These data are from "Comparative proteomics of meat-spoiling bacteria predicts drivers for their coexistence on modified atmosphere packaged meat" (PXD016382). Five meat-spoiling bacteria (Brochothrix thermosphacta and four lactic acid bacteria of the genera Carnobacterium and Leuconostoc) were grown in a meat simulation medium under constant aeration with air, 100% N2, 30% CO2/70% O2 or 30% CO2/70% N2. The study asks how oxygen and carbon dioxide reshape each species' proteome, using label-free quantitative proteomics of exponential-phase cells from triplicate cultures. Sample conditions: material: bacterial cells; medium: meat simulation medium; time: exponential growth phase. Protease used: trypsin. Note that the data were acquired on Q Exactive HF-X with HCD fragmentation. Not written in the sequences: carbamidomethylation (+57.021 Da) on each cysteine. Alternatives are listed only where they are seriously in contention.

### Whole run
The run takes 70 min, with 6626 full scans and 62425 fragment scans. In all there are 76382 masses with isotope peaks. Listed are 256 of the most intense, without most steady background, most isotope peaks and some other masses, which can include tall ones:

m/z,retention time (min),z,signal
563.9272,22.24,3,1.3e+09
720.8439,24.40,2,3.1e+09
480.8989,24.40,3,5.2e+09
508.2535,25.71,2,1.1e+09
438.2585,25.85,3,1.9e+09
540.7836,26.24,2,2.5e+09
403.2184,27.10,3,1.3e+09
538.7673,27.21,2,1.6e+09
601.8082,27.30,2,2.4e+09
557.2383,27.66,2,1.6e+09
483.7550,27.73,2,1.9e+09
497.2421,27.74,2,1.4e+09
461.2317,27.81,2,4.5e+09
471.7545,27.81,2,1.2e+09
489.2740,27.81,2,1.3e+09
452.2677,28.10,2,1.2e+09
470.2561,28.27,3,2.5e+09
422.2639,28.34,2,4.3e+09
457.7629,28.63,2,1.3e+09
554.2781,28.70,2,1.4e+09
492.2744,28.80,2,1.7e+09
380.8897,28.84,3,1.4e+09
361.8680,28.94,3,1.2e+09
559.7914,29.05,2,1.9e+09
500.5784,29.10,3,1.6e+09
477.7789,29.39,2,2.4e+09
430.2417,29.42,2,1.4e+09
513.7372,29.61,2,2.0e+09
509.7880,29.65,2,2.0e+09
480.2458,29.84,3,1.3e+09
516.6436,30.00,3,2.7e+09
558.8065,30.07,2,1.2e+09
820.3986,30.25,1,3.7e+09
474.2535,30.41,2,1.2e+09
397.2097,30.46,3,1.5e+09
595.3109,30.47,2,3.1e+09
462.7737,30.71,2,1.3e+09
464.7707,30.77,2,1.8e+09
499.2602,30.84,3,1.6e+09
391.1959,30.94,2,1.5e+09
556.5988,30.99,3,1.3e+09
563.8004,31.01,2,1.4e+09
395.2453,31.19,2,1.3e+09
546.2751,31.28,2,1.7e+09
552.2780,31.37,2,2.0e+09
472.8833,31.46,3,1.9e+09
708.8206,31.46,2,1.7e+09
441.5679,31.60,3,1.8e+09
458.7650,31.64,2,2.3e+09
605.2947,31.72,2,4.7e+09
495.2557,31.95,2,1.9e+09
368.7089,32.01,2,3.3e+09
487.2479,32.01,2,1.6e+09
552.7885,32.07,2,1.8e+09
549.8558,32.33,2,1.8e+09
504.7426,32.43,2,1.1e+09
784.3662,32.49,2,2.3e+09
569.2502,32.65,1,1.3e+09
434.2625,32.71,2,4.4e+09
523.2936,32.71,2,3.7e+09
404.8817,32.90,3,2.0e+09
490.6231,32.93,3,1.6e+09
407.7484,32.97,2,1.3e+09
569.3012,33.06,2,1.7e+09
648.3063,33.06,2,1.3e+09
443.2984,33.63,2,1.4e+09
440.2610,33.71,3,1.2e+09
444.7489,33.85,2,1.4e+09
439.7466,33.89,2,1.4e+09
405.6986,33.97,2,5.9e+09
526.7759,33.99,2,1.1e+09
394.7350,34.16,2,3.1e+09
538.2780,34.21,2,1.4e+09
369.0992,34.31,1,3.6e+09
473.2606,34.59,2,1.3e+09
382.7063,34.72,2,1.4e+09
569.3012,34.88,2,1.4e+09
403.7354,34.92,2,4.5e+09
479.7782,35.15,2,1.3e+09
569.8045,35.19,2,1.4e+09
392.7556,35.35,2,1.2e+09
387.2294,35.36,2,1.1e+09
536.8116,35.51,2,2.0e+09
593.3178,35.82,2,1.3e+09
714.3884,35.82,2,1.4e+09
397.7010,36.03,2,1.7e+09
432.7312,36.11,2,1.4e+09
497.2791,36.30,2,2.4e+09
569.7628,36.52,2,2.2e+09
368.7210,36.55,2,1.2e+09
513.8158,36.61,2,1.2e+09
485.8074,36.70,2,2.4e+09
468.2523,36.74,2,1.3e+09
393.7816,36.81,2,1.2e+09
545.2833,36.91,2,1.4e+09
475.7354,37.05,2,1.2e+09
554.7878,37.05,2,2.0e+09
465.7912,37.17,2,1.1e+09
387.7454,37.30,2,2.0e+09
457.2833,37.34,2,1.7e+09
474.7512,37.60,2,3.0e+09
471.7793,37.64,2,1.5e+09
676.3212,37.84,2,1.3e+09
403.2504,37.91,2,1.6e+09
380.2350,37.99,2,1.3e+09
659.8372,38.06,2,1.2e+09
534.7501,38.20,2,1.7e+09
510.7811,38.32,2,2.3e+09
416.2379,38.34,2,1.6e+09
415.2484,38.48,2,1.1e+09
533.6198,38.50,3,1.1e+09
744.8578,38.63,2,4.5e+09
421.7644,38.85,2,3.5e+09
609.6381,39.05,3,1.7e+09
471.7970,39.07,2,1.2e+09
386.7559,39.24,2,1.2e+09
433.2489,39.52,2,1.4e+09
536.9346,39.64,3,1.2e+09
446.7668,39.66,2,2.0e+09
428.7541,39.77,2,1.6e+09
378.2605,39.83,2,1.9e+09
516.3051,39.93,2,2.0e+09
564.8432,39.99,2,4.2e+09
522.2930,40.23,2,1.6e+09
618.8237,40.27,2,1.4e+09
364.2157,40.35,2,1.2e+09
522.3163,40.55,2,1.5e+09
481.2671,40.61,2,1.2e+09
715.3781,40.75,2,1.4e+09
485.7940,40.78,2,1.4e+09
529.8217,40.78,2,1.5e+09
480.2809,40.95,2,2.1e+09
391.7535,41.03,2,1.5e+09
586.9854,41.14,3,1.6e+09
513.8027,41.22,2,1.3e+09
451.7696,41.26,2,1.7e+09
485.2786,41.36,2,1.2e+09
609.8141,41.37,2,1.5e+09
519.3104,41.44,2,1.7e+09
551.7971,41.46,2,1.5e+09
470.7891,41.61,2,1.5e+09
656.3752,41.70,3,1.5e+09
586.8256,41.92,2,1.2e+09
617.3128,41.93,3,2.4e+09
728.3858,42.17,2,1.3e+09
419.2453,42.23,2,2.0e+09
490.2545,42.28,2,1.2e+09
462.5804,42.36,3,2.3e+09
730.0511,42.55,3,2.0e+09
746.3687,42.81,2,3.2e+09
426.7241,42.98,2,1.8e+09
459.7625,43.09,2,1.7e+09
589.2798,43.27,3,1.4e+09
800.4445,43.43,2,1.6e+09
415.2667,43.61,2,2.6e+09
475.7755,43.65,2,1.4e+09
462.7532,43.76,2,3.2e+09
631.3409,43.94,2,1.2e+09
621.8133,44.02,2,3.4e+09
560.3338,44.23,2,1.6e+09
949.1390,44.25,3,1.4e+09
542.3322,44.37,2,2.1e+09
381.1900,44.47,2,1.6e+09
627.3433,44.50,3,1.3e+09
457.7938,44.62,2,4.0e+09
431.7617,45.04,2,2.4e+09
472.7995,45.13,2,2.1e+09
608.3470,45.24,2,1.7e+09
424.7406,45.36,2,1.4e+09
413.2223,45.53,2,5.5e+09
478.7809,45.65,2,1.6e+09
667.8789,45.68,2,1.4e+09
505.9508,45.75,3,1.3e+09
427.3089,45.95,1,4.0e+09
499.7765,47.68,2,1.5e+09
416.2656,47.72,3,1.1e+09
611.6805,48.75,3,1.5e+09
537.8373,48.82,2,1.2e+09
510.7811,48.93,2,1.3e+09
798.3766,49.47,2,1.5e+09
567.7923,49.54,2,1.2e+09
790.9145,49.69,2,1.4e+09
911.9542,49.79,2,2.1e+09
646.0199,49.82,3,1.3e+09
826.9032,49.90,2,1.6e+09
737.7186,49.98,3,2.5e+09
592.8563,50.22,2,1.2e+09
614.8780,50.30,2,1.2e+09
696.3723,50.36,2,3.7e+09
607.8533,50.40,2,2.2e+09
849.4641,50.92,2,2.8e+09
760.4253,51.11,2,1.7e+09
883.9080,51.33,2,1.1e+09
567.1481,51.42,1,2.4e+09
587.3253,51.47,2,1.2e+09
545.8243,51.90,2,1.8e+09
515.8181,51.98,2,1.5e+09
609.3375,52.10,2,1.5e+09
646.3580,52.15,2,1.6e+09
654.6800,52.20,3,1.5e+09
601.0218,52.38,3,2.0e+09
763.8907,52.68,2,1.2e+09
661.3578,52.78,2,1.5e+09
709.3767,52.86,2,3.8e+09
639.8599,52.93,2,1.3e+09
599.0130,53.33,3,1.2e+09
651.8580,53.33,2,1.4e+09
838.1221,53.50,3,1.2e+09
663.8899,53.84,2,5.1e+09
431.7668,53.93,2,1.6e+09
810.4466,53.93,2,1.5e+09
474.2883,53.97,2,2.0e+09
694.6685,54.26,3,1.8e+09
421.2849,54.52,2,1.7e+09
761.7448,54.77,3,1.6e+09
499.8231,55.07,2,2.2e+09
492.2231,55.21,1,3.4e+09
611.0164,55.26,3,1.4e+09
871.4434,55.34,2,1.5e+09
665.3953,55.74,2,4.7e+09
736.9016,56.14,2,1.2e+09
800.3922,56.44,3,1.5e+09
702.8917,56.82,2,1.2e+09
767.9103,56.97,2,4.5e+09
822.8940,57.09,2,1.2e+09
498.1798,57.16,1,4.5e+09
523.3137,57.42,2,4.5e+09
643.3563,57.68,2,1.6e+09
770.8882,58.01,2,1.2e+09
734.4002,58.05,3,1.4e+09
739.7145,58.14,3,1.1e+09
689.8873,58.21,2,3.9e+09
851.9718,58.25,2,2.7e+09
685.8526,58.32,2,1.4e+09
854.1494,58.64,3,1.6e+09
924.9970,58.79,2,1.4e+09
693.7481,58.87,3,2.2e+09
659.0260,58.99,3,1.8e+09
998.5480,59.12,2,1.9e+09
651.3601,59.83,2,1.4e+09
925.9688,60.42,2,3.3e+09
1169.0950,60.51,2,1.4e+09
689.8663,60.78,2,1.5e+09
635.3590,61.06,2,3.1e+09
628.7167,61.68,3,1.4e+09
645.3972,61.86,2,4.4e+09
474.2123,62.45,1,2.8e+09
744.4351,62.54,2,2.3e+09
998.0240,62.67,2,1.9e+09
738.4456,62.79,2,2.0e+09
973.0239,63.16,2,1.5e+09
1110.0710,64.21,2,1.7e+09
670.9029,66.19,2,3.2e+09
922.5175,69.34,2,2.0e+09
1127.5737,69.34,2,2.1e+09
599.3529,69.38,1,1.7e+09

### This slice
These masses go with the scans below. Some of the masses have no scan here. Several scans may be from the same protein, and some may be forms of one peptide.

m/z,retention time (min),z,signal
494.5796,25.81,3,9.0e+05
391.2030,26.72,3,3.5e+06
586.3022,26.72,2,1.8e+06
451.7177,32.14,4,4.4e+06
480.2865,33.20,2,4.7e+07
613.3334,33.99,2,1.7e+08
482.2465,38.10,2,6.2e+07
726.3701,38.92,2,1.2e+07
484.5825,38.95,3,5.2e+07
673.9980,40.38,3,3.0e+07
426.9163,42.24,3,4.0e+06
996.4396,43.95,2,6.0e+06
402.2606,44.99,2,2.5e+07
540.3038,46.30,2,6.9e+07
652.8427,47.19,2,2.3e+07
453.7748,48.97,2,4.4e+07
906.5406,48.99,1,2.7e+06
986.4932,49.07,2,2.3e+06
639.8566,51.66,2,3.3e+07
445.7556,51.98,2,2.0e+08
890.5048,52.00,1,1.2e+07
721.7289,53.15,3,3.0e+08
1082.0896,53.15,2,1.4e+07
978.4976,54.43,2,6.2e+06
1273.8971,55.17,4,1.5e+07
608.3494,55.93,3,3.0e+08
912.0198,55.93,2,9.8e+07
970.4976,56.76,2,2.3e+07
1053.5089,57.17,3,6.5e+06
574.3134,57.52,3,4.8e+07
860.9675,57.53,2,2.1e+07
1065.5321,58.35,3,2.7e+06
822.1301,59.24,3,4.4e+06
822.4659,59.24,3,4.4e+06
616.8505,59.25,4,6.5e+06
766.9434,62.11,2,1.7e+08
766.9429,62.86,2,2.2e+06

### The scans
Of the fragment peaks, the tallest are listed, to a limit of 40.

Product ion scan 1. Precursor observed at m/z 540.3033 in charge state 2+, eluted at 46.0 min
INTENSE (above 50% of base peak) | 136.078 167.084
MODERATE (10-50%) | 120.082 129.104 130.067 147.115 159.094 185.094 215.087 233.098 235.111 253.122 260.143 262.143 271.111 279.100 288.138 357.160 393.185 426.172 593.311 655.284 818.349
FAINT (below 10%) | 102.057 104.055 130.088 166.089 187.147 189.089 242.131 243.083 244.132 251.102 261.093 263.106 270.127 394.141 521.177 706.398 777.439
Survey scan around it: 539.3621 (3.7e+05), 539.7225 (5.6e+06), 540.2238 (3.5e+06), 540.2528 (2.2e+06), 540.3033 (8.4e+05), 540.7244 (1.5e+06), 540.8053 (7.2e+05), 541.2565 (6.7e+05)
Fragment matches: b6 (593.311) | b7 (706.398) | b8 (777.439)
Candidate: AHLEAAIANLG [probable]

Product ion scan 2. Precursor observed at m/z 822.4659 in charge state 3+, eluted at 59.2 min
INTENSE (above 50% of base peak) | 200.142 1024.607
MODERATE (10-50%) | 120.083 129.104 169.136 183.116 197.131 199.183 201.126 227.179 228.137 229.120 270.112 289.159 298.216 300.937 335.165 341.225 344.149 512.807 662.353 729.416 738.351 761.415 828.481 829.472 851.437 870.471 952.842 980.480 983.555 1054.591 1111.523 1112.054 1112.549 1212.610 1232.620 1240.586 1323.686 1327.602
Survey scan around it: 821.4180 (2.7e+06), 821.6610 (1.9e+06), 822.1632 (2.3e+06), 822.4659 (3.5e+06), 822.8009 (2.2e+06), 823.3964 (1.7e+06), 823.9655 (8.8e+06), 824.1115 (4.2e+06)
Fragment matches: imm. F (120.083) | y1-H2O (129.104) | a2 (201.126) | b2 (229.120) | internal VLAG (341.225) | b3 (344.149) | y9++ (512.807) | b13-H2O++ (662.353) | y6 (729.416) | y7 (828.481) | b8 (870.471) | b9 (983.555) | y9 (1024.607) | b10 (1054.591) | b13-H2O (1323.686)
Candidate: LDDVAKEVLAGETVPVVLNAFHK via the M+1 peak [probable]

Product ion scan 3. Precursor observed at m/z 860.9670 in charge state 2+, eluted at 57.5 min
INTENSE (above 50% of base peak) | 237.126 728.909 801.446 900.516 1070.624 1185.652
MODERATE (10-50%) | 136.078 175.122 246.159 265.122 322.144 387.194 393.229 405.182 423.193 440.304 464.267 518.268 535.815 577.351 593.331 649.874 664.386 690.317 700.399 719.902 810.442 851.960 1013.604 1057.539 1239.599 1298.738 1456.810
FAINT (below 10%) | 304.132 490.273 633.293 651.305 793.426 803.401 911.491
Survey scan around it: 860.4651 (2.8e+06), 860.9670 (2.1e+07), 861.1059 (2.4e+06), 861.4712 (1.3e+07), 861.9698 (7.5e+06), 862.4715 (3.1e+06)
Fragment matches: imm. Y (136.078) | y1 (175.122) | a2 (237.126) | y2 (246.159) | b2 (265.122) | b3-H2O (304.132) | b3 (322.144) | internal GTID (387.194) | y3 (393.229) | b4-H2O (405.182) | b4 (423.193) | y4 (464.267) | b5-H2O (518.268) | y10++ (535.815) | y5 (577.351) | y11++ (593.331) | b6-H2O (633.293) | y12++ (649.874) | b6 (651.305) | y6 (664.386) | b7-H2O (690.317) | y13++ (700.399) | y14-H2O++ (719.902) | y14++ (728.909) | y7 (801.446) | b8-H2O (803.401) | y15++ (810.442) | precursor-H2O++ (851.960) | y8 (900.516) | y9 (1013.604) | b10 (1057.539) | y10 (1070.624) | y11 (1185.652) | y12 (1298.738) | y14 (1456.810)
Candidate: TYGTIDGLVHSIAFAR [secure]

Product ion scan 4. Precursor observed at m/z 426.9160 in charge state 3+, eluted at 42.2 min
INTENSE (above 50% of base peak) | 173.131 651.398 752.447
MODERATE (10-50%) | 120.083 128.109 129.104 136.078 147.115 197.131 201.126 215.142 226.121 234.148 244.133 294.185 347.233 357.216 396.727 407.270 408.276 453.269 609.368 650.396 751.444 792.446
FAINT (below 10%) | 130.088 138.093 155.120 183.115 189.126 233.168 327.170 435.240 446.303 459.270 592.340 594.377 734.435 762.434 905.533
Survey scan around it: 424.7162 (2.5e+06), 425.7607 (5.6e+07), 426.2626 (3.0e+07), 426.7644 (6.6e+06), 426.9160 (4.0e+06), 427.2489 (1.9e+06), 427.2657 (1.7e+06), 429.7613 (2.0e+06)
Fragment matches: b2-NH3 (183.115) | y2 (189.126) | b8++ (396.727) | b9++ (453.269) | b8 (792.446) | b9 (905.533)
Candidate: AKAHLEAAIANLG [probable]

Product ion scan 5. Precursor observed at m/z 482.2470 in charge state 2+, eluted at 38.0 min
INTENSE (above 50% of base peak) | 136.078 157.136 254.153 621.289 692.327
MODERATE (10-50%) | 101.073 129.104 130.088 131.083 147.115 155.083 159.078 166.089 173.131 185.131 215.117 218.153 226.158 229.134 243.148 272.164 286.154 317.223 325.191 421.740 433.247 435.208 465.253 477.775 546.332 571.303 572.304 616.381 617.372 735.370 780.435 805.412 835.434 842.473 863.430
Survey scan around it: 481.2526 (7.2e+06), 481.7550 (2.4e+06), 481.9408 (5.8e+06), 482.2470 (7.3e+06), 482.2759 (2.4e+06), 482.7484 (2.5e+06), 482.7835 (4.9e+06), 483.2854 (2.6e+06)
Fragment matches: y1-H2O (129.104) | y1-NH3 (130.088) | a2 (131.083) | y1 (147.115) | b2 (159.078) | y2 (218.153) | b3-H2O (254.153) | b3 (272.164) | b4-H2O (325.191) | y4 (435.208) | y5 (621.289) | y6 (692.327) | y7 (805.412)
Candidate: ASIAWGCAK [secure]

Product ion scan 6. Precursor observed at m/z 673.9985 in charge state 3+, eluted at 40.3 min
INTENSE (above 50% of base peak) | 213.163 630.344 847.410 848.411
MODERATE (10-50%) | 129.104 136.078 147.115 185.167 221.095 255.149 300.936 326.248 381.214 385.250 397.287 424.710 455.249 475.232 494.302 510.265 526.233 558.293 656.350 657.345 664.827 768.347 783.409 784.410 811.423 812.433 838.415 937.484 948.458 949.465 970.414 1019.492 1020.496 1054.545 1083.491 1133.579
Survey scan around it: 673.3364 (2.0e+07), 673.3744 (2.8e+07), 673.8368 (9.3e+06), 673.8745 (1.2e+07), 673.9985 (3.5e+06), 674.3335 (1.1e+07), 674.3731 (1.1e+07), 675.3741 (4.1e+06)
Fragment matches: y1-H2O (129.104) | imm. Y (136.078) | y1 (147.115) | y4 (510.265) | y6 (768.347) | b8 (838.415) | b9 (937.484) | y8 (970.414) | y9 (1083.491)
Candidate: LSSLHDQGVLSDEEYEAK [probable]
Another precursor seems to contribute: VLIATPGGNM[+15.9949]EVK (2+, m/z 672.88): b2 (213.163) | b3 (326.248) | b4 (397.287) | y8 (847.410) | y9 (948.458) | y10 (1019.492)

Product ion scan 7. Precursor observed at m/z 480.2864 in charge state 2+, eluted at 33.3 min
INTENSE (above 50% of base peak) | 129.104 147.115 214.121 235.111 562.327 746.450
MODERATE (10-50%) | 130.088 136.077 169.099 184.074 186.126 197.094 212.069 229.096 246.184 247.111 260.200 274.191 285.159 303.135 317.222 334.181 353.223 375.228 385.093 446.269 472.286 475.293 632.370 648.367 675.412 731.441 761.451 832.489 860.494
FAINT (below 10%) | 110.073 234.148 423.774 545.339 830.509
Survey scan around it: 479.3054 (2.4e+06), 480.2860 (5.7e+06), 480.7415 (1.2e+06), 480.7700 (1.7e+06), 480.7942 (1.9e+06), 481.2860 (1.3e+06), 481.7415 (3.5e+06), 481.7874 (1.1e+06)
Fragment matches: y1-H2O (129.104) | y1-NH3 (130.088) | y1 (147.115) | a2 (186.126) | b2-NH3 (197.094) | b2 (214.121) | y2 (260.200) | b3 (285.159) | internal SSGA (303.135) | y5 (475.293) | y6 (562.327) | y7 (675.412) | y8 (746.450) | y9 (860.494)
Candidate: VNAISSGAIK [secure]

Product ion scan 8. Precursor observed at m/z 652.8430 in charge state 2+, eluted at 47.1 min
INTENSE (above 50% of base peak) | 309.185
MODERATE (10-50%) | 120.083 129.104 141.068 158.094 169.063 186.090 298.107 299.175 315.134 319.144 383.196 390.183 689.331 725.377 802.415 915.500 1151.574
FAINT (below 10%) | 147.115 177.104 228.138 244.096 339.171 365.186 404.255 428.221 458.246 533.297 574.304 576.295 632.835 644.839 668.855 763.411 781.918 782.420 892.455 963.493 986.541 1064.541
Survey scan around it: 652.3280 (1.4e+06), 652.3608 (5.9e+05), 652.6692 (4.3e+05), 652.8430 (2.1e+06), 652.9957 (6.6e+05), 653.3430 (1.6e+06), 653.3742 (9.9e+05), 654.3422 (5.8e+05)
Fragment matches: imm. F (120.083) | y1-NH3 (158.094) | a2 (177.104) | internal NAL (299.175) | b3 (319.144) | b4 (390.183) | y5 (574.304) | y6 (689.331) | y7 (802.415) | y8 (915.500) | y9 (986.541)
Candidate: GFNALLDEQAAR [probable]

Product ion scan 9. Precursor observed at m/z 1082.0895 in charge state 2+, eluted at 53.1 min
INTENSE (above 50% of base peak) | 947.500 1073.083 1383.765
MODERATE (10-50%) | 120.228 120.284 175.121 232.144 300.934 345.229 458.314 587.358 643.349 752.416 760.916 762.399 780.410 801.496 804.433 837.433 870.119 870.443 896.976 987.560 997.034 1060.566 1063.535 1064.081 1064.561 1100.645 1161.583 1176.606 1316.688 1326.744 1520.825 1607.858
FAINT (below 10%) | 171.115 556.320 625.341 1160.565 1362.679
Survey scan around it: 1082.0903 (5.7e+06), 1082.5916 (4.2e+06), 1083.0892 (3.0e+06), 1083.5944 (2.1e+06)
Fragment matches: b2 (171.115) | y1 (175.121) | y2 (232.144) | y3 (345.229) | y4 (458.314) | b6 (556.320) | y5 (587.358) | b7-H2O (625.341) | b7 (643.349) | a8 (752.416) | y14++ (760.916) | b8-H2O (762.399) | b8 (780.410) | y7 (801.496) | y15++ (804.433) | b9 (837.433) | y17++ (896.976) | y18++ (947.500) | y9 (987.560) | y19++ (997.034) | b11 (1063.535) | precursor-H2O++ (1073.083) | y10 (1100.645) | b12 (1176.606) | y12 (1326.744) | b14 (1362.679) | y13 (1383.765) | y14 (1520.825) | y15 (1607.858)
Candidate: VAVTGQSHGPELGETIELLGR [secure]

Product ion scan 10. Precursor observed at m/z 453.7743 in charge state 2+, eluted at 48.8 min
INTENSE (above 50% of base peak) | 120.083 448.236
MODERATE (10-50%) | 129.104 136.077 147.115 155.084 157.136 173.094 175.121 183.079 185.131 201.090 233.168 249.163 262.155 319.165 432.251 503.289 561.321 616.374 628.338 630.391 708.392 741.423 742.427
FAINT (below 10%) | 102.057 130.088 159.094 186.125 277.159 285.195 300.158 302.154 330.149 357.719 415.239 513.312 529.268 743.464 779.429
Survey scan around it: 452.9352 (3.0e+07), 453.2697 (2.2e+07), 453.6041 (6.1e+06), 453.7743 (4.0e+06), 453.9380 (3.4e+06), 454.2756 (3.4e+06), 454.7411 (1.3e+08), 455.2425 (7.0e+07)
Fragment matches: y1-NH3 (130.088) | imm. Y (136.077) | y1 (147.115) | a2 (249.163) | b2 (277.159) | y6 (630.391) | b7-H2O (742.427) | y7 (743.464)
Candidate: YLALDLAK [probable]

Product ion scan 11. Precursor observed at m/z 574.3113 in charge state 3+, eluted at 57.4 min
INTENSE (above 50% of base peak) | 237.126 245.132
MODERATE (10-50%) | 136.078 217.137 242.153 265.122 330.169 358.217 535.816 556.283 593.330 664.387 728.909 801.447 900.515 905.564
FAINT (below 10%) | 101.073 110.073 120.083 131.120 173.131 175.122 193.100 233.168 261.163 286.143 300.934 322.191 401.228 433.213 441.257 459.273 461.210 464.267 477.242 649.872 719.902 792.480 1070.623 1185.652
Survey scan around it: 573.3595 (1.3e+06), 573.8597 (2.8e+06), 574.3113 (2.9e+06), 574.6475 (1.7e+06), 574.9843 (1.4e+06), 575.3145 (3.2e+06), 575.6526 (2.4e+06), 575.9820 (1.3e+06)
The same neutral mass as scan 3, at another charge and at about the same time. Recurring here: scan 3's y7, y8, y10, y10++, y11, y11++, y12++ and y14++.
Fragment matches: imm. H (110.073) | imm. F (120.083) | imm. Y (136.078) | y1 (175.122) | a2 (237.126) | b2 (265.122) | internal IDG (286.143) | internal TID (330.169) | y7++ (401.228) | y4 (464.267) | y10++ (535.816) | y11++ (593.330) | y12++ (649.872) | y6 (664.387) | y14-H2O++ (719.902) | y14++ (728.909) | y7 (801.447) | y8 (900.515) | y10 (1070.623) | y11 (1185.652)
Candidate: TYGTIDGLVHSIAFAR [secure]

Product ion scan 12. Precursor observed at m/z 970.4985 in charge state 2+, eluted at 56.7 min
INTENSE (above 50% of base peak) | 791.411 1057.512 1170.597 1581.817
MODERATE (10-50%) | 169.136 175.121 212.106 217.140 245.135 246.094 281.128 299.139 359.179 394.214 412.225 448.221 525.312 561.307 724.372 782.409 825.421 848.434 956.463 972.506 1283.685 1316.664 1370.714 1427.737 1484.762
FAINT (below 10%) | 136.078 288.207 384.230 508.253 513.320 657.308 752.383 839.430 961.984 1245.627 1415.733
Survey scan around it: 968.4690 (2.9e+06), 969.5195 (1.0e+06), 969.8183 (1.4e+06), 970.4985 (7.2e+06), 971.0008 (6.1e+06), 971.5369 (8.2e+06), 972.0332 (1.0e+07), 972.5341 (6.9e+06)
Fragment matches: imm. Y (136.078) | y1 (175.121) | internal NP (212.106) | a2 (217.140) | b2 (245.135) | internal MN (246.094) | internal PGGS (299.139) | b3 (359.179) | internal PGGSI (412.225) | y4 (448.221) | internal PGGSII (525.312) | y5 (561.307) | b7 (657.308) | y6 (724.372) | b8-H2O (752.383) | y15-H2O++ (782.409) | y15++ (791.411) | y7 (825.421) | y16-H2O++ (839.430) | y16++ (848.434) | y8 (956.463) | precursor-NH3++ (961.984) | y9 (1057.512) | y10 (1170.597) | y11 (1283.685) | y12 (1370.714) | y13 (1427.737) | y14 (1484.762) | y15 (1581.817)
Candidate: IMNPGGSIITMTYIGSER [secure]

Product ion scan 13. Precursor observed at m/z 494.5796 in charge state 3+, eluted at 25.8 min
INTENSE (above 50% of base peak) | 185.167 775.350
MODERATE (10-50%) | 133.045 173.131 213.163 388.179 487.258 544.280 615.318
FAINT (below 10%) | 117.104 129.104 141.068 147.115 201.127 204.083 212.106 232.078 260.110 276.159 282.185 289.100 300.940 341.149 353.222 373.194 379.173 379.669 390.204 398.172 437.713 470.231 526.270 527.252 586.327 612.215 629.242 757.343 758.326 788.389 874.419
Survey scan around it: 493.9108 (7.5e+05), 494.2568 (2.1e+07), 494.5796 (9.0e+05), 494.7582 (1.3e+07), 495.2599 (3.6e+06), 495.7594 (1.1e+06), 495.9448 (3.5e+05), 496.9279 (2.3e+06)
Fragment matches: -
Candidate: unidentified

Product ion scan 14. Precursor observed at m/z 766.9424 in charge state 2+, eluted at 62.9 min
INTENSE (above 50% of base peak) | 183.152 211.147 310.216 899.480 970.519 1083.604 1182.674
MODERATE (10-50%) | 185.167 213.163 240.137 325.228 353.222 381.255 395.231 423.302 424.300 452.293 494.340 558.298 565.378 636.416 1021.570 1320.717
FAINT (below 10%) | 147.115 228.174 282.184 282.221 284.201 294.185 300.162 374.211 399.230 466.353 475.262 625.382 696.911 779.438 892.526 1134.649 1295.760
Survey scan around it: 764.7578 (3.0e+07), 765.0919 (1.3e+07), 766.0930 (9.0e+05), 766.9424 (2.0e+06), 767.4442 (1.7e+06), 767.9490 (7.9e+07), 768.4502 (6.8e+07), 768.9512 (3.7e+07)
Fragment matches: y1 (147.115) | a2 (185.167) | b2 (213.163) | b4 (399.230) | y7 (779.438) | y8 (892.526) | y9 (1021.570) | y10 (1134.649) | y12 (1320.717)
Candidate: VLGEIELFDVASIK [probable]

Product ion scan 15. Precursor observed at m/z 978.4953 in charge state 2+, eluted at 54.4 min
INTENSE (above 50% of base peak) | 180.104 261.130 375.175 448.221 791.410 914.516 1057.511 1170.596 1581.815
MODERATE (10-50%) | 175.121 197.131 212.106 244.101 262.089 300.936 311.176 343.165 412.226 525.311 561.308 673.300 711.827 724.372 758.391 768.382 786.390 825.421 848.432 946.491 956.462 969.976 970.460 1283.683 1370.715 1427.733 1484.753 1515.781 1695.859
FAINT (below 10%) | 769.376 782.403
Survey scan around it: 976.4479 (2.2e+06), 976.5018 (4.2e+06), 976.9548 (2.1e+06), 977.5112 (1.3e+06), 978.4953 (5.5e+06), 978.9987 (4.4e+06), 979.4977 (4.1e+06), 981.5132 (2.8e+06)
Relative to scan 12, this peptide measures about 15.99 Da heavier. Shared peaks include that scan's y10, y11, y12, y13, y14, y15, y15++ and y16++. Shifted by that mass: that scan's b2 to 261.130, b3 to 375.175, b7 to 673.300.
Fragment matches: y1 (175.121) | b2-CH4SO (197.131) | internal NP (212.106) | b2 (261.130) | internal M[+15.9949]N (262.089) | b3-CH4SO (311.176) | b3 (375.175) | internal PGGSI (412.226) | y4 (448.221) | internal PGGSII (525.311) | y5 (561.308) | b7 (673.300) | y6 (724.372) | a8 (758.391) | b8-H2O (768.382) | y15-H2O++ (782.403) | b8 (786.390) | y15++ (791.410) | y7 (825.421) | y16++ (848.432) | precursor-CH4SO++ (946.491) | y8 (956.462) | precursor-NH3++ (969.976) | y9 (1057.511) | y10 (1170.596) | y11 (1283.683) | y12 (1370.715) | y13 (1427.733) | y14 (1484.753) | y15 (1581.815) | y16 (1695.859)
Candidate: IM[+15.9949]NPGGSIITMTYIGSER [secure]

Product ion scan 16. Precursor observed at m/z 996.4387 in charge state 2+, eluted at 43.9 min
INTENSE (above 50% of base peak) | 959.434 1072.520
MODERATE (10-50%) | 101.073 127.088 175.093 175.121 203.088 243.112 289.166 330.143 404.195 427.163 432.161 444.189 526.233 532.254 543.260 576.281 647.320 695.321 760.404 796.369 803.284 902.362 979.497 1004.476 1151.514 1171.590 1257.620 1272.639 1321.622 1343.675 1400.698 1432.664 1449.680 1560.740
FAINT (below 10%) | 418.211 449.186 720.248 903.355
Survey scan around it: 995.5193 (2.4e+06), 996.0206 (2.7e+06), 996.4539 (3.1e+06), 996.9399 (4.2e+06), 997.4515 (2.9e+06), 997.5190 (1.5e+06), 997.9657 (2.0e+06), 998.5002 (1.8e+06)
Fragment matches: imm. Q (101.073) | a2 (175.093) | y1 (175.121) | b2 (203.088) | internal QN (243.112) | y3 (404.195) | b4 (432.161) | y4 (532.254) | y5 (695.321) | b7 (720.248) | y6 (796.369) | b8-H2O (803.284) | b9-H2O (902.362) | y7 (959.434) | y8 (1072.520) | y9 (1171.590) | y10 (1272.639) | y11 (1343.675) | y12 (1400.698) | y13 (1560.740)
Candidate: AMNDCGATVIYTYQNDR [probable]
Another precursor seems to contribute: SNQNVQGLM[+15.9949]DELAGTENR (2+, m/z 996.47): y2 (289.166) | b3 (330.143) | y3 (418.211) | b4 (444.189) | b5 (543.260) | y5 (576.281) | y6 (647.320) | y7 (760.404) | y9 (1004.476) | y10 (1151.514) | y12 (1321.622) | y13 (1449.680)

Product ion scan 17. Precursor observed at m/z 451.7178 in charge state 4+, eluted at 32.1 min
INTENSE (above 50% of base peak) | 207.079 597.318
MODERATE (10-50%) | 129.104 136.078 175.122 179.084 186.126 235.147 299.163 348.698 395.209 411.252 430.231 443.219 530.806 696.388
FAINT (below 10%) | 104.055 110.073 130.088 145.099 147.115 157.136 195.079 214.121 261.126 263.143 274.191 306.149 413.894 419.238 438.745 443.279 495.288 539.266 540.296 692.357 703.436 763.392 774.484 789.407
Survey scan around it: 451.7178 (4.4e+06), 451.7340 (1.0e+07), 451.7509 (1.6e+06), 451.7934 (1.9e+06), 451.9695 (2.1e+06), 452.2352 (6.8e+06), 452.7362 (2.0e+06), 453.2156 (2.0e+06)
Fragment matches: imm. M (104.055) | imm. H (110.073) | y1-NH3 (130.088) | y1 (147.115)
Candidate: QEPMTSHTLKEDMEK [uncertain]

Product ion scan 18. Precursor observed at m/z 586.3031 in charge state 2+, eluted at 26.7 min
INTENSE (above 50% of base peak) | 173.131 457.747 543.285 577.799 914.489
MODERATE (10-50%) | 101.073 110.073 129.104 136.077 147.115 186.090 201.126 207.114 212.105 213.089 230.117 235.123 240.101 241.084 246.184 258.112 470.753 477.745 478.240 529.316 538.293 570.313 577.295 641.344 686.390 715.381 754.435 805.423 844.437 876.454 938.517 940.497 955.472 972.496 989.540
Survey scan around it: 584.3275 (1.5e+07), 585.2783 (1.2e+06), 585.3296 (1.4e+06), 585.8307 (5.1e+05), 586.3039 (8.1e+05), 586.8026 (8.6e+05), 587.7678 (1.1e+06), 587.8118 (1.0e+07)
Fragment matches: a1 (101.073) | imm. H (110.073) | y1-H2O (129.104) | y1 (147.115) | a2 (230.117) | b2-H2O (240.101) | b2-NH3 (241.084) | b2 (258.112) | y8++ (457.747) | precursor-H2O++ (577.295) | y6 (686.390) | y8 (914.489)
Candidate: QEPMTSHTLK [probable]

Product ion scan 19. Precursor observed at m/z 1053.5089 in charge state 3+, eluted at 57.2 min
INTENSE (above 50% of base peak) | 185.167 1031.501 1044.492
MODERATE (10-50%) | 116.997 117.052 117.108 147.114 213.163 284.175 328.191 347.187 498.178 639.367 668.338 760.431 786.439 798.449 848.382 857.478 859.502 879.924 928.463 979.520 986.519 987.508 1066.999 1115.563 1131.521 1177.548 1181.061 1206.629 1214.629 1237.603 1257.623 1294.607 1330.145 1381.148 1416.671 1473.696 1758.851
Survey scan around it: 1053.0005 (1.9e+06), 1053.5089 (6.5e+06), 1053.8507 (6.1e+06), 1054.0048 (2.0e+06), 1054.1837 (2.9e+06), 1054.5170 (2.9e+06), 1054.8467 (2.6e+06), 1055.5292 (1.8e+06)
Fragment matches: y1 (147.114) | a2 (185.167) | b2 (213.163) | y2 (284.175) | y5 (639.367) | b7-NH3 (668.338) | y6 (786.439) | b8 (798.449) | y7 (857.478) | y15++ (879.924) | y8 (986.519) | y18++ (1066.999) | y9 (1115.563) | y19++ (1131.521) | y20++ (1181.061) | y10 (1214.629) | y21++ (1237.603) | y22++ (1294.607) | y23++ (1330.145) | y26++ (1473.696) | y15 (1758.851)
Candidate: LVGTEANLVECDVATDEQVEEAFNQIHK [probable]

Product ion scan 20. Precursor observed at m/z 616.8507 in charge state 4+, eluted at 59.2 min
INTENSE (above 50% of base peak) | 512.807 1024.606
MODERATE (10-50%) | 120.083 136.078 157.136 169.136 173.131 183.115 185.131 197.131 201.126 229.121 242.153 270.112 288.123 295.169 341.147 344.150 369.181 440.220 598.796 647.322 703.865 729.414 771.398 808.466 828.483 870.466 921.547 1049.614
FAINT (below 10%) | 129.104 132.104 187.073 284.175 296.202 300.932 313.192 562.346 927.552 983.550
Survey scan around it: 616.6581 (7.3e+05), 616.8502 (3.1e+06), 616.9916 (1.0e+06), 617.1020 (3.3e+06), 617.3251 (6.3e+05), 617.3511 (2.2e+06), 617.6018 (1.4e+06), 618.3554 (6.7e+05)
Fragment matches: imm. F (120.083) | y1-H2O (129.104) | internal VP-CO (169.136) | internal GE (187.073) | internal VP (197.131) | a2 (201.126) | b2 (229.121) | internal GET-H2O (270.112) | y2 (284.175) | internal GET (288.123) | internal VPV (296.202) | b3 (344.150) | y9++ (512.807) | y10++ (562.346) | y6 (729.414) | b7 (771.398) | y7 (828.483) | b8 (870.466) | y8 (927.552) | b9 (983.550) | y9 (1024.606)
Candidate: LDDVAKEVLAGETVPVVLNAFHK [probable]
Another precursor seems to contribute: LAGALSSFLNIK (2+, m/z 617.37): b2 (185.131) | b3 (242.153) | b4 (313.192) | y7 (808.466) | y8 (921.547) | y10 (1049.614)

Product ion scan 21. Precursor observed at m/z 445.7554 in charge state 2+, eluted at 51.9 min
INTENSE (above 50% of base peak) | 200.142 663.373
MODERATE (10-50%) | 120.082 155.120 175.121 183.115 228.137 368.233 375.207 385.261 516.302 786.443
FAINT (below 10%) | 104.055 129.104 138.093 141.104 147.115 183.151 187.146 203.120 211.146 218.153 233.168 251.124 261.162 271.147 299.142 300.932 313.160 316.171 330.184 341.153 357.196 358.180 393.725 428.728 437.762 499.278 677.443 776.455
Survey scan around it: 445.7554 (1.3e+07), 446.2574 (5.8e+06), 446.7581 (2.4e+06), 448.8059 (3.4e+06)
Fragment matches: imm. M (104.055) | imm. F (120.082) | y1 (175.121) | internal PI-CO (183.151) | a2 (200.142) | internal PI (211.146) | b2 (228.137) | internal LF-CO (233.168) | internal LF (261.162) | b3-H2O (357.196) | b3-NH3 (358.180) | y3-NH3 (368.233) | b3 (375.207) | y3 (385.261) | y4-NH3 (499.278) | y4 (516.302) | y5 (663.373) | y6 (776.455)
Candidate: NLFMPIR [secure]

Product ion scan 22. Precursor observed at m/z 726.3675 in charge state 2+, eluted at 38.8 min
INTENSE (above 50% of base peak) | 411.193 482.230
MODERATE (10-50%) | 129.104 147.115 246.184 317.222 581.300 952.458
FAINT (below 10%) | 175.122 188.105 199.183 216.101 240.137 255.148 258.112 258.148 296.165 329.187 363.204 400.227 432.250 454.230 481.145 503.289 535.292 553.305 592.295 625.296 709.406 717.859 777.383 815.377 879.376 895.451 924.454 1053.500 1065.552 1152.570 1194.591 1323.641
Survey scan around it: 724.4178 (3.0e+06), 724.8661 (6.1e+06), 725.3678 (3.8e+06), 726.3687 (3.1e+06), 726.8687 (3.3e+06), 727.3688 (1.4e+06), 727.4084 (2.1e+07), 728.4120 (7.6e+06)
Fragment matches: y1 (175.122) | b2-H2O (240.137) | b2 (258.148) | y3 (363.204) | y7-NH3++ (411.193) | y5 (625.296) | precursor-NH3++ (717.859) | y8 (895.451) | y9 (952.458) | y10 (1065.552) | y11 (1194.591) | y12 (1323.641)
Candidate: KEELGGNVFDSTR [secure]

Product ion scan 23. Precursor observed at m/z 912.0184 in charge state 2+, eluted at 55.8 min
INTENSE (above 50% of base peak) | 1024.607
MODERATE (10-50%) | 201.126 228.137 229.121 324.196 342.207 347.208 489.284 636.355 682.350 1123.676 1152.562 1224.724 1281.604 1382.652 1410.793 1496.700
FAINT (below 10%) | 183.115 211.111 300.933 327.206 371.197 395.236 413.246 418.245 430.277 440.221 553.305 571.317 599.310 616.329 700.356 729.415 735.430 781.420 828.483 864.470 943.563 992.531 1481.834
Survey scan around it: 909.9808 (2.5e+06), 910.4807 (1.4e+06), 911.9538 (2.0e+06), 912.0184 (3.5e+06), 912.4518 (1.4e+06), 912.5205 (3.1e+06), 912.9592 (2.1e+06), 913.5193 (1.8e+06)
Compared with scan 20, the neutral mass is about 641.35 Da lighter. Shared peaks include scan 20's y6, y7 and y9. Shifted by that mass: that scan's b8 to 229.121 (b2 here), b9 to 342.207 (b3 here).
Fragment matches: a2 (201.126) | b2-H2O (211.111) | b2 (229.121) | b3-H2O (324.196) | b3 (342.207) | internal LAGE (371.197) | b4-H2O (395.236) | b4 (413.246) | a6 (571.317) | b6 (599.310) | y5 (616.329) | b7-H2O (682.350) | b7 (700.356) | y6 (729.415) | b8-H2O (781.420) | y7 (828.483) | y9 (1024.607) | y10 (1123.676) | y11 (1224.724) | y13 (1410.793) | y14 (1481.834)
Candidate: EVLAGETVPVVLNAFHK [secure]
Another precursor seems to contribute: INVNTECQEVFAAATR (2+, m/z 911.95): b2 (228.137) | b3 (327.206) | y3 (347.208) | y4 (418.245) | y5 (489.284) | y6 (636.355) | y8 (864.470) | y9 (992.531) | y10 (1152.562) | y11 (1281.604) | y12 (1382.652) | y13 (1496.700)

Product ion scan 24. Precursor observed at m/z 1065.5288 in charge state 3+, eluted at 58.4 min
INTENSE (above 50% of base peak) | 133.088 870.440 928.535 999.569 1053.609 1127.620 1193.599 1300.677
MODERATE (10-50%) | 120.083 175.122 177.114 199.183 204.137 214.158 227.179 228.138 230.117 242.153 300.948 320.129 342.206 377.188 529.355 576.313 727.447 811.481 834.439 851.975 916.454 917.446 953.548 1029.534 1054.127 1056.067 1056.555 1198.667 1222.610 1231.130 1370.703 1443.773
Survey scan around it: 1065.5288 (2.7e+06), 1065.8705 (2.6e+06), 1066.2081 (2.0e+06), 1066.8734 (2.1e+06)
Fragment matches: -
Candidate: not identified

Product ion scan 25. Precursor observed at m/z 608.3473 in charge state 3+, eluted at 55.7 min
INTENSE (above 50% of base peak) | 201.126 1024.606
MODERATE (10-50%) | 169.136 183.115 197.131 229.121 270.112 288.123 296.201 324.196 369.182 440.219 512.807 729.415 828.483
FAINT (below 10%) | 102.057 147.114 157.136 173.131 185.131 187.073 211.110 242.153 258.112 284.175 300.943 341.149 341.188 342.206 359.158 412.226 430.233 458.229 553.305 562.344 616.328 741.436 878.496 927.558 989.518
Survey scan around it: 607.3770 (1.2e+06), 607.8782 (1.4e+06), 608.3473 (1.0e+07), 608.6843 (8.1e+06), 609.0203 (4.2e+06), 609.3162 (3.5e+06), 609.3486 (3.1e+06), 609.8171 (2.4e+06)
The same neutral mass as scan 23, in a different charge state and at about the same time. Recurring here: scan 23's b2, b3, y5, y6, y7 and y9.
Fragment matches: a1 (102.057) | y1 (147.114) | internal LA-CO (157.136) | internal VP-CO (169.136) | internal LA (185.131) | internal GE (187.073) | internal VP (197.131) | a2 (201.126) | b2-H2O (211.110) | b2 (229.121) | internal LAG (242.153) | internal AGE (258.112) | internal GET-H2O (270.112) | y2 (284.175) | internal GET (288.123) | internal VPV (296.201) | b3-H2O (324.196) | b3 (342.206) | y9++ (512.807) | y10++ (562.344) | y5 (616.328) | y6 (729.415) | y7 (828.483) | y8 (927.558) | y9 (1024.606)
Candidate: EVLAGETVPVVLNAFHK [secure]

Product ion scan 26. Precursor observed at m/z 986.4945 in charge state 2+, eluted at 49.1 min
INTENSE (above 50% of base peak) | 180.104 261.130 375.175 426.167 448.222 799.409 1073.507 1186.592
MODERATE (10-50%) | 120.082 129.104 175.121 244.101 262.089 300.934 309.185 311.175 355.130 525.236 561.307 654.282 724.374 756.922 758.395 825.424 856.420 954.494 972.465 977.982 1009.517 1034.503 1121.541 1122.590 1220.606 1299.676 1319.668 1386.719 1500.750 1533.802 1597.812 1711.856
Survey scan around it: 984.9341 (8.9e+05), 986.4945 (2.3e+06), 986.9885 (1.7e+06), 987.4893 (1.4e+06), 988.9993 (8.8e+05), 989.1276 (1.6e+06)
Against scan 15, the neutral mass is about 16.00 Da heavier. Shared peaks include scan 15's b2, b3, y1, y4, y5, y6 and y7. Moved by the same mass: scan 15's y8 to 972.465, y9 to 1073.507, y10 to 1186.592, y11 to 1299.676, y12 to 1386.719.
Fragment matches: y1 (175.121) | b2 (261.130) | internal M[+15.9949]N (262.089) | b3-CH4SO (311.175) | b3 (375.175) | y4 (448.222) | y5 (561.307) | y6 (724.374) | y15++ (799.409) | y7 (825.424) | precursor-CH4SO++ (954.494) | y8 (972.465) | precursor-NH3++ (977.982) | y9 (1073.507) | y10-CH4SO (1122.590) | y10 (1186.592) | y11 (1299.676) | y12 (1386.719) | y14 (1500.750) | y15-CH4SO (1533.802) | y15 (1597.812) | y16 (1711.856)
Candidate: IM[+15.9949]NPGGSIITM[+15.9949]TYIGSER [secure]

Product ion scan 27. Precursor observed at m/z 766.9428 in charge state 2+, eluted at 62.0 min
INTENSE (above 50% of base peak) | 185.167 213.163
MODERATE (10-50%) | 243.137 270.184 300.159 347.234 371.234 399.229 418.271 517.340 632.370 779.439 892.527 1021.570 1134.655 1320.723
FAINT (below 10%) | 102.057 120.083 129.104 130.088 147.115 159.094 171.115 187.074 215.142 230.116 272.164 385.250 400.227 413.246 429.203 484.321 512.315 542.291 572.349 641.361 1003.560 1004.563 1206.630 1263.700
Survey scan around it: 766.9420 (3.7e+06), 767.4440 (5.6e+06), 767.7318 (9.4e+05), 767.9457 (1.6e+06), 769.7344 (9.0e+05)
The same precursor as scan 14. Shared peaks include that scan's b2, b4, y1, y7, y8, y9, y10 and y12.
Fragment matches: imm. E (102.057) | imm. F (120.083) | y1-H2O (129.104) | y1-NH3 (130.088) | y1 (147.115) | internal LG (171.115) | a2 (185.167) | internal GE (187.074) | b2 (213.163) | internal EI-CO (215.142) | internal EI (243.137) | b3 (270.184) | internal ASI (272.164) | internal LGE (300.159) | y3 (347.234) | a4 (371.234) | b4 (399.229) | internal LGEI (413.246) | y4 (418.271) | internal GEIE (429.203) | a5 (484.321) | b5 (512.315) | y5 (517.340) | y6 (632.370) | b6 (641.361) | y7 (779.439) | y8 (892.527) | y9-H2O (1003.560) | y9-H2O iso1 (1004.563) | y9 (1021.570) | y10 (1134.655) | y11 (1263.700) | y12 (1320.723)
Candidate: VLGEIELFDVASIK [secure]

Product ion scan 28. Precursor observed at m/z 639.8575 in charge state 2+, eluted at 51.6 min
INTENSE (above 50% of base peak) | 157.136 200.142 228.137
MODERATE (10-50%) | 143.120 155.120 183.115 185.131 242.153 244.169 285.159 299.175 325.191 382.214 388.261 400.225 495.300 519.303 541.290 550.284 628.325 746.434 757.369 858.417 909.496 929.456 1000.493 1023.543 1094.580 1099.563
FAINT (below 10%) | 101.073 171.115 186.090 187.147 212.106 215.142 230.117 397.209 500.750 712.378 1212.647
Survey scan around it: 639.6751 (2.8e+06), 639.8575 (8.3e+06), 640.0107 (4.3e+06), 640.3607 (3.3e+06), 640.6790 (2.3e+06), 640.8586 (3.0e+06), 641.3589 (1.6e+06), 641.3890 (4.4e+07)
Fragment matches: a2 (157.136) | b2 (185.131) | y2-H2O (200.142) | internal GLA (242.153) | internal IAN (299.175) | y4 (388.261) | y5 (519.303) | y7 (746.434) | y8 (909.496) | y9 (1023.543) | y10 (1094.580)
Candidate: AIANYNIMGLAK [secure]

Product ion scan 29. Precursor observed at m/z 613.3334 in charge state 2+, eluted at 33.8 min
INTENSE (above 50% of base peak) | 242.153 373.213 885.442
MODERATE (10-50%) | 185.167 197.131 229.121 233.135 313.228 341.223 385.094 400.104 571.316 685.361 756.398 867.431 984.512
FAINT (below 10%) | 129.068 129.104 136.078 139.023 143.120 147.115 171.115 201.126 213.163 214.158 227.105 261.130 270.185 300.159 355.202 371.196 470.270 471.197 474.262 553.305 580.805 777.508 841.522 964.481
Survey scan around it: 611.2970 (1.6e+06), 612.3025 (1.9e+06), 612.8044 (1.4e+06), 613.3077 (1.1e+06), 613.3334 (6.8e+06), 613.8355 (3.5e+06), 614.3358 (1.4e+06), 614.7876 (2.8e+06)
Fragment matches: b2 (129.068) | y1-H2O (129.104) | internal GL-CO (143.120) | y1 (147.115) | internal GL (171.115) | internal LV-CO (185.167) | internal VE-CO (201.126) | internal LV (213.163) | a3 (214.158) | internal PE (227.105) | internal VE (229.121) | b3 (242.153) | internal GLV (270.185) | internal VEA (300.159) | a4 (313.228) | b4 (341.223) | y3-H2O (355.202) | y3 (373.213) | b5 (470.270) | y4 (474.262) | y5-H2O (553.305) | y5 (571.316) | y6 (685.361) | y7 (756.398) | y8-H2O (867.431) | y8 (885.442) | y9 (984.512)
Candidate: AGLVEANPTPEK [secure]

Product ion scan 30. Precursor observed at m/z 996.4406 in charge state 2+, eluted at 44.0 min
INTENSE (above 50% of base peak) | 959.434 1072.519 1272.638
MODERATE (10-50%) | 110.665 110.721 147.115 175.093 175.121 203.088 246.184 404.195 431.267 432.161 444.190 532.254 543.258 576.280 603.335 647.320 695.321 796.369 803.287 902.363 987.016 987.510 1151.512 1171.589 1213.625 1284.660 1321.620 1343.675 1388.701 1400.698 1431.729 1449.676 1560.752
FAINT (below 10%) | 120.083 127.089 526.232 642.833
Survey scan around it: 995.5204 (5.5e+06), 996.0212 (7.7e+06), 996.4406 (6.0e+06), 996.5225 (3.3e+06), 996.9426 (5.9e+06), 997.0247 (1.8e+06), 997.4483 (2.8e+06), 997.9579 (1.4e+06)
Same precursor as scan 16 and at about the same time. Shared peaks include scan 16's y5, y6, y7, y8, y9, y10, y11 and y12.
Fragment matches: a2 (175.093) | y1 (175.121) | b2 (203.088) | y3 (404.195) | b4 (432.161) | y4 (532.254) | y5 (695.321) | y6 (796.369) | b8-H2O (803.287) | b9-H2O (902.363) | y7 (959.434) | y8 (1072.519) | y9 (1171.589) | y10 (1272.638) | y11 (1343.675) | y12 (1400.698)
Candidate: AMNDCGATVIYTYQNDR [probable]
Another precursor seems to contribute: SNQNVQGLM[+15.9949]DELAGTENR (2+, m/z 996.47): b4 (444.190) | b5 (543.258) | y5 (576.280) | y6 (647.320) | y10 (1151.512) | y12 (1321.620) | y13 (1449.676)

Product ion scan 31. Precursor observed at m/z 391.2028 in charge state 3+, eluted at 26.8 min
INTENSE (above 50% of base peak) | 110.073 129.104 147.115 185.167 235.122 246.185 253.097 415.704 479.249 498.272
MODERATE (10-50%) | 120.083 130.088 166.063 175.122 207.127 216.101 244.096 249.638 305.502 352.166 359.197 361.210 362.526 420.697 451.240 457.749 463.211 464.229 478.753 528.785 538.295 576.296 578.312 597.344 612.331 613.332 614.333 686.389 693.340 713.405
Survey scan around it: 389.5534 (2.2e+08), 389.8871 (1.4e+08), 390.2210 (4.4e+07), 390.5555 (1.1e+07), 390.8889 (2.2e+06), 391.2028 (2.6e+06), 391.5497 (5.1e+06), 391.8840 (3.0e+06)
Same neutral mass as scan 18, in a different charge state and at about the same time. The peaks in common include scan 18's y1, y6 and y8++.
Fragment matches: imm. H (110.073) | y1-NH3 (130.088) | y1 (147.115) | y8++ (457.749) | y6 (686.389)
Candidate: QEPMTSHTLK [probable]

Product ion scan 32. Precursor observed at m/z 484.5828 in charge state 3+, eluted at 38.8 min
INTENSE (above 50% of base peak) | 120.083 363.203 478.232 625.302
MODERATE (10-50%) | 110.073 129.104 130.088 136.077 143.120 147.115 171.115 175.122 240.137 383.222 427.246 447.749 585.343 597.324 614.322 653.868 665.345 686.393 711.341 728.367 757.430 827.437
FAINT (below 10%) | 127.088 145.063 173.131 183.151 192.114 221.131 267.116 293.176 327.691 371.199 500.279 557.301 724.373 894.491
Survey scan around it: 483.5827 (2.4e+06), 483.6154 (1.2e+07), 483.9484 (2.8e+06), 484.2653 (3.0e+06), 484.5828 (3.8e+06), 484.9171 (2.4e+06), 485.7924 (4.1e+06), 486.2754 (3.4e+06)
Same neutral mass as scan 22, at another charge and at about the same time. Shared peaks include that scan's y1, y3 and y5.
Fragment matches: imm. F (120.083) | internal LG-CO (143.120) | internal LG (171.115) | y1 (175.122) | b2-H2O (240.137) | y3 (363.203) | y4 (478.232) | b4 (500.279) | b5 (557.301) | b6 (614.322) | y5 (625.302) | b7-NH3 (711.341) | y6 (724.373) | b7 (728.367) | b8 (827.437)
Candidate: KEELGGNVFDSTR [secure]
Another precursor seems to contribute: GSLGIEHATPEAIR (3+, m/z 484.26): b2 (145.063) | y5 (585.343) | y6 (686.393) | y7 (757.430) | y8 (894.491)

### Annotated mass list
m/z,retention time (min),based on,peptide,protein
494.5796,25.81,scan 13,unassigned,-
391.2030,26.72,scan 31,QEPMTSHTLK,DUF4064 domain-containing protein (A0AAW9JSC1)
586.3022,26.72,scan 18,QEPMTSHTLK,DUF4064 domain-containing protein (A0AAW9JSC1)
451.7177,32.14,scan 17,QEPMTSHTLKEDMEK (uncertain),"DUF4064 domain-containing protein (A0AAW9JSC1), if the peptide is right"
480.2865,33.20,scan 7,VNAISSGAIK,fabI
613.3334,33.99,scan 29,AGLVEANPTPEK,gltX
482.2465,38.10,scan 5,ASIAWGCAK,fabI
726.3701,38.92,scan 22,KEELGGNVFDSTR,fabI
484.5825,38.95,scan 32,KEELGGNVFDSTR,fabI
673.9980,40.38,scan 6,LSSLHDQGVLSDEEYEAK,DUF4064 domain-containing protein (A0AAW9JSC1)
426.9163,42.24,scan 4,AKAHLEAAIANLG,gltX
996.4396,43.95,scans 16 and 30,AMNDCGATVIYTYQNDR,fabI
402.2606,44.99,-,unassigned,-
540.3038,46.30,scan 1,AHLEAAIANLG,gltX
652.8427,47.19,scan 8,GFNALLDEQAAR,fabI
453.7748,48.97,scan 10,YLALDLAK,fabI
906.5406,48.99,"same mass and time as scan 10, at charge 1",YLALDLAK,fabI
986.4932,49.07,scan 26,IM[+15.9949]NPGGSIITM[+15.9949]TYIGSER,fabI
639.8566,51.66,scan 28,AIANYNIMGLAK,fabI
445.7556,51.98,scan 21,NLFMPIR,gltX
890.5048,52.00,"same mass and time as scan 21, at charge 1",NLFMPIR,gltX
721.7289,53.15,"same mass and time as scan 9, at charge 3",VAVTGQSHGPELGETIELLGR,gltX
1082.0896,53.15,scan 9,VAVTGQSHGPELGETIELLGR,gltX
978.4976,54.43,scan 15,IM[+15.9949]NPGGSIITMTYIGSER,fabI
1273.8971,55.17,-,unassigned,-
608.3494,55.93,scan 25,EVLAGETVPVVLNAFHK,gltX
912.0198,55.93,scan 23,EVLAGETVPVVLNAFHK,gltX
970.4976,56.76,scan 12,IMNPGGSIITMTYIGSER,fabI
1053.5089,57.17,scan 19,LVGTEANLVECDVATDEQVEEAFNQIHK,fabI
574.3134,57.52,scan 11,TYGTIDGLVHSIAFAR,fabI
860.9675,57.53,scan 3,TYGTIDGLVHSIAFAR,fabI
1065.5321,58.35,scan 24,unassigned,-
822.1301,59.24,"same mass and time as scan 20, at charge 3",LDDVAKEVLAGETVPVVLNAFHK,gltX
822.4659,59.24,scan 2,LDDVAKEVLAGETVPVVLNAFHK via the M+1 peak,gltX
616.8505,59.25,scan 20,LDDVAKEVLAGETVPVVLNAFHK,gltX
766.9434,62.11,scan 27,VLGEIELFDVASIK,gltX
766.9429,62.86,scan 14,VLGEIELFDVASIK,gltX

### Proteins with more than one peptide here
- Scans 1, 2, 4, 9, 14, 20, 21, 23, 25, 27 and 29: 8 peptides of Glutamate--tRNA ligase (gltX, A0AAW9K4M5). These scans cover residues 350-361, 396-432, 448-475 and 478-490 of its 490 residues.
- Scans 3, 5, 7, 8, 10, 11, 12, 15, 16, 19, 22, 26, 28, 30 and 32: 10 peptides of Enoyl-[acyl-carrier-protein] reductase [NADH] (fabI, A0AAW9JY40). These scans cover residues 19-44, 52-108, 132-161, 170-177, 182-191 and 200-211 of its 252 residues.
- Scans 6, 18 and 31: 2 peptides of DUF4064 domain-containing protein (RAK27_02150, A0AAW9JSC1). These scans cover residues 132-141 and 147-164 of its 171 residues. Scan 17 may belong here too.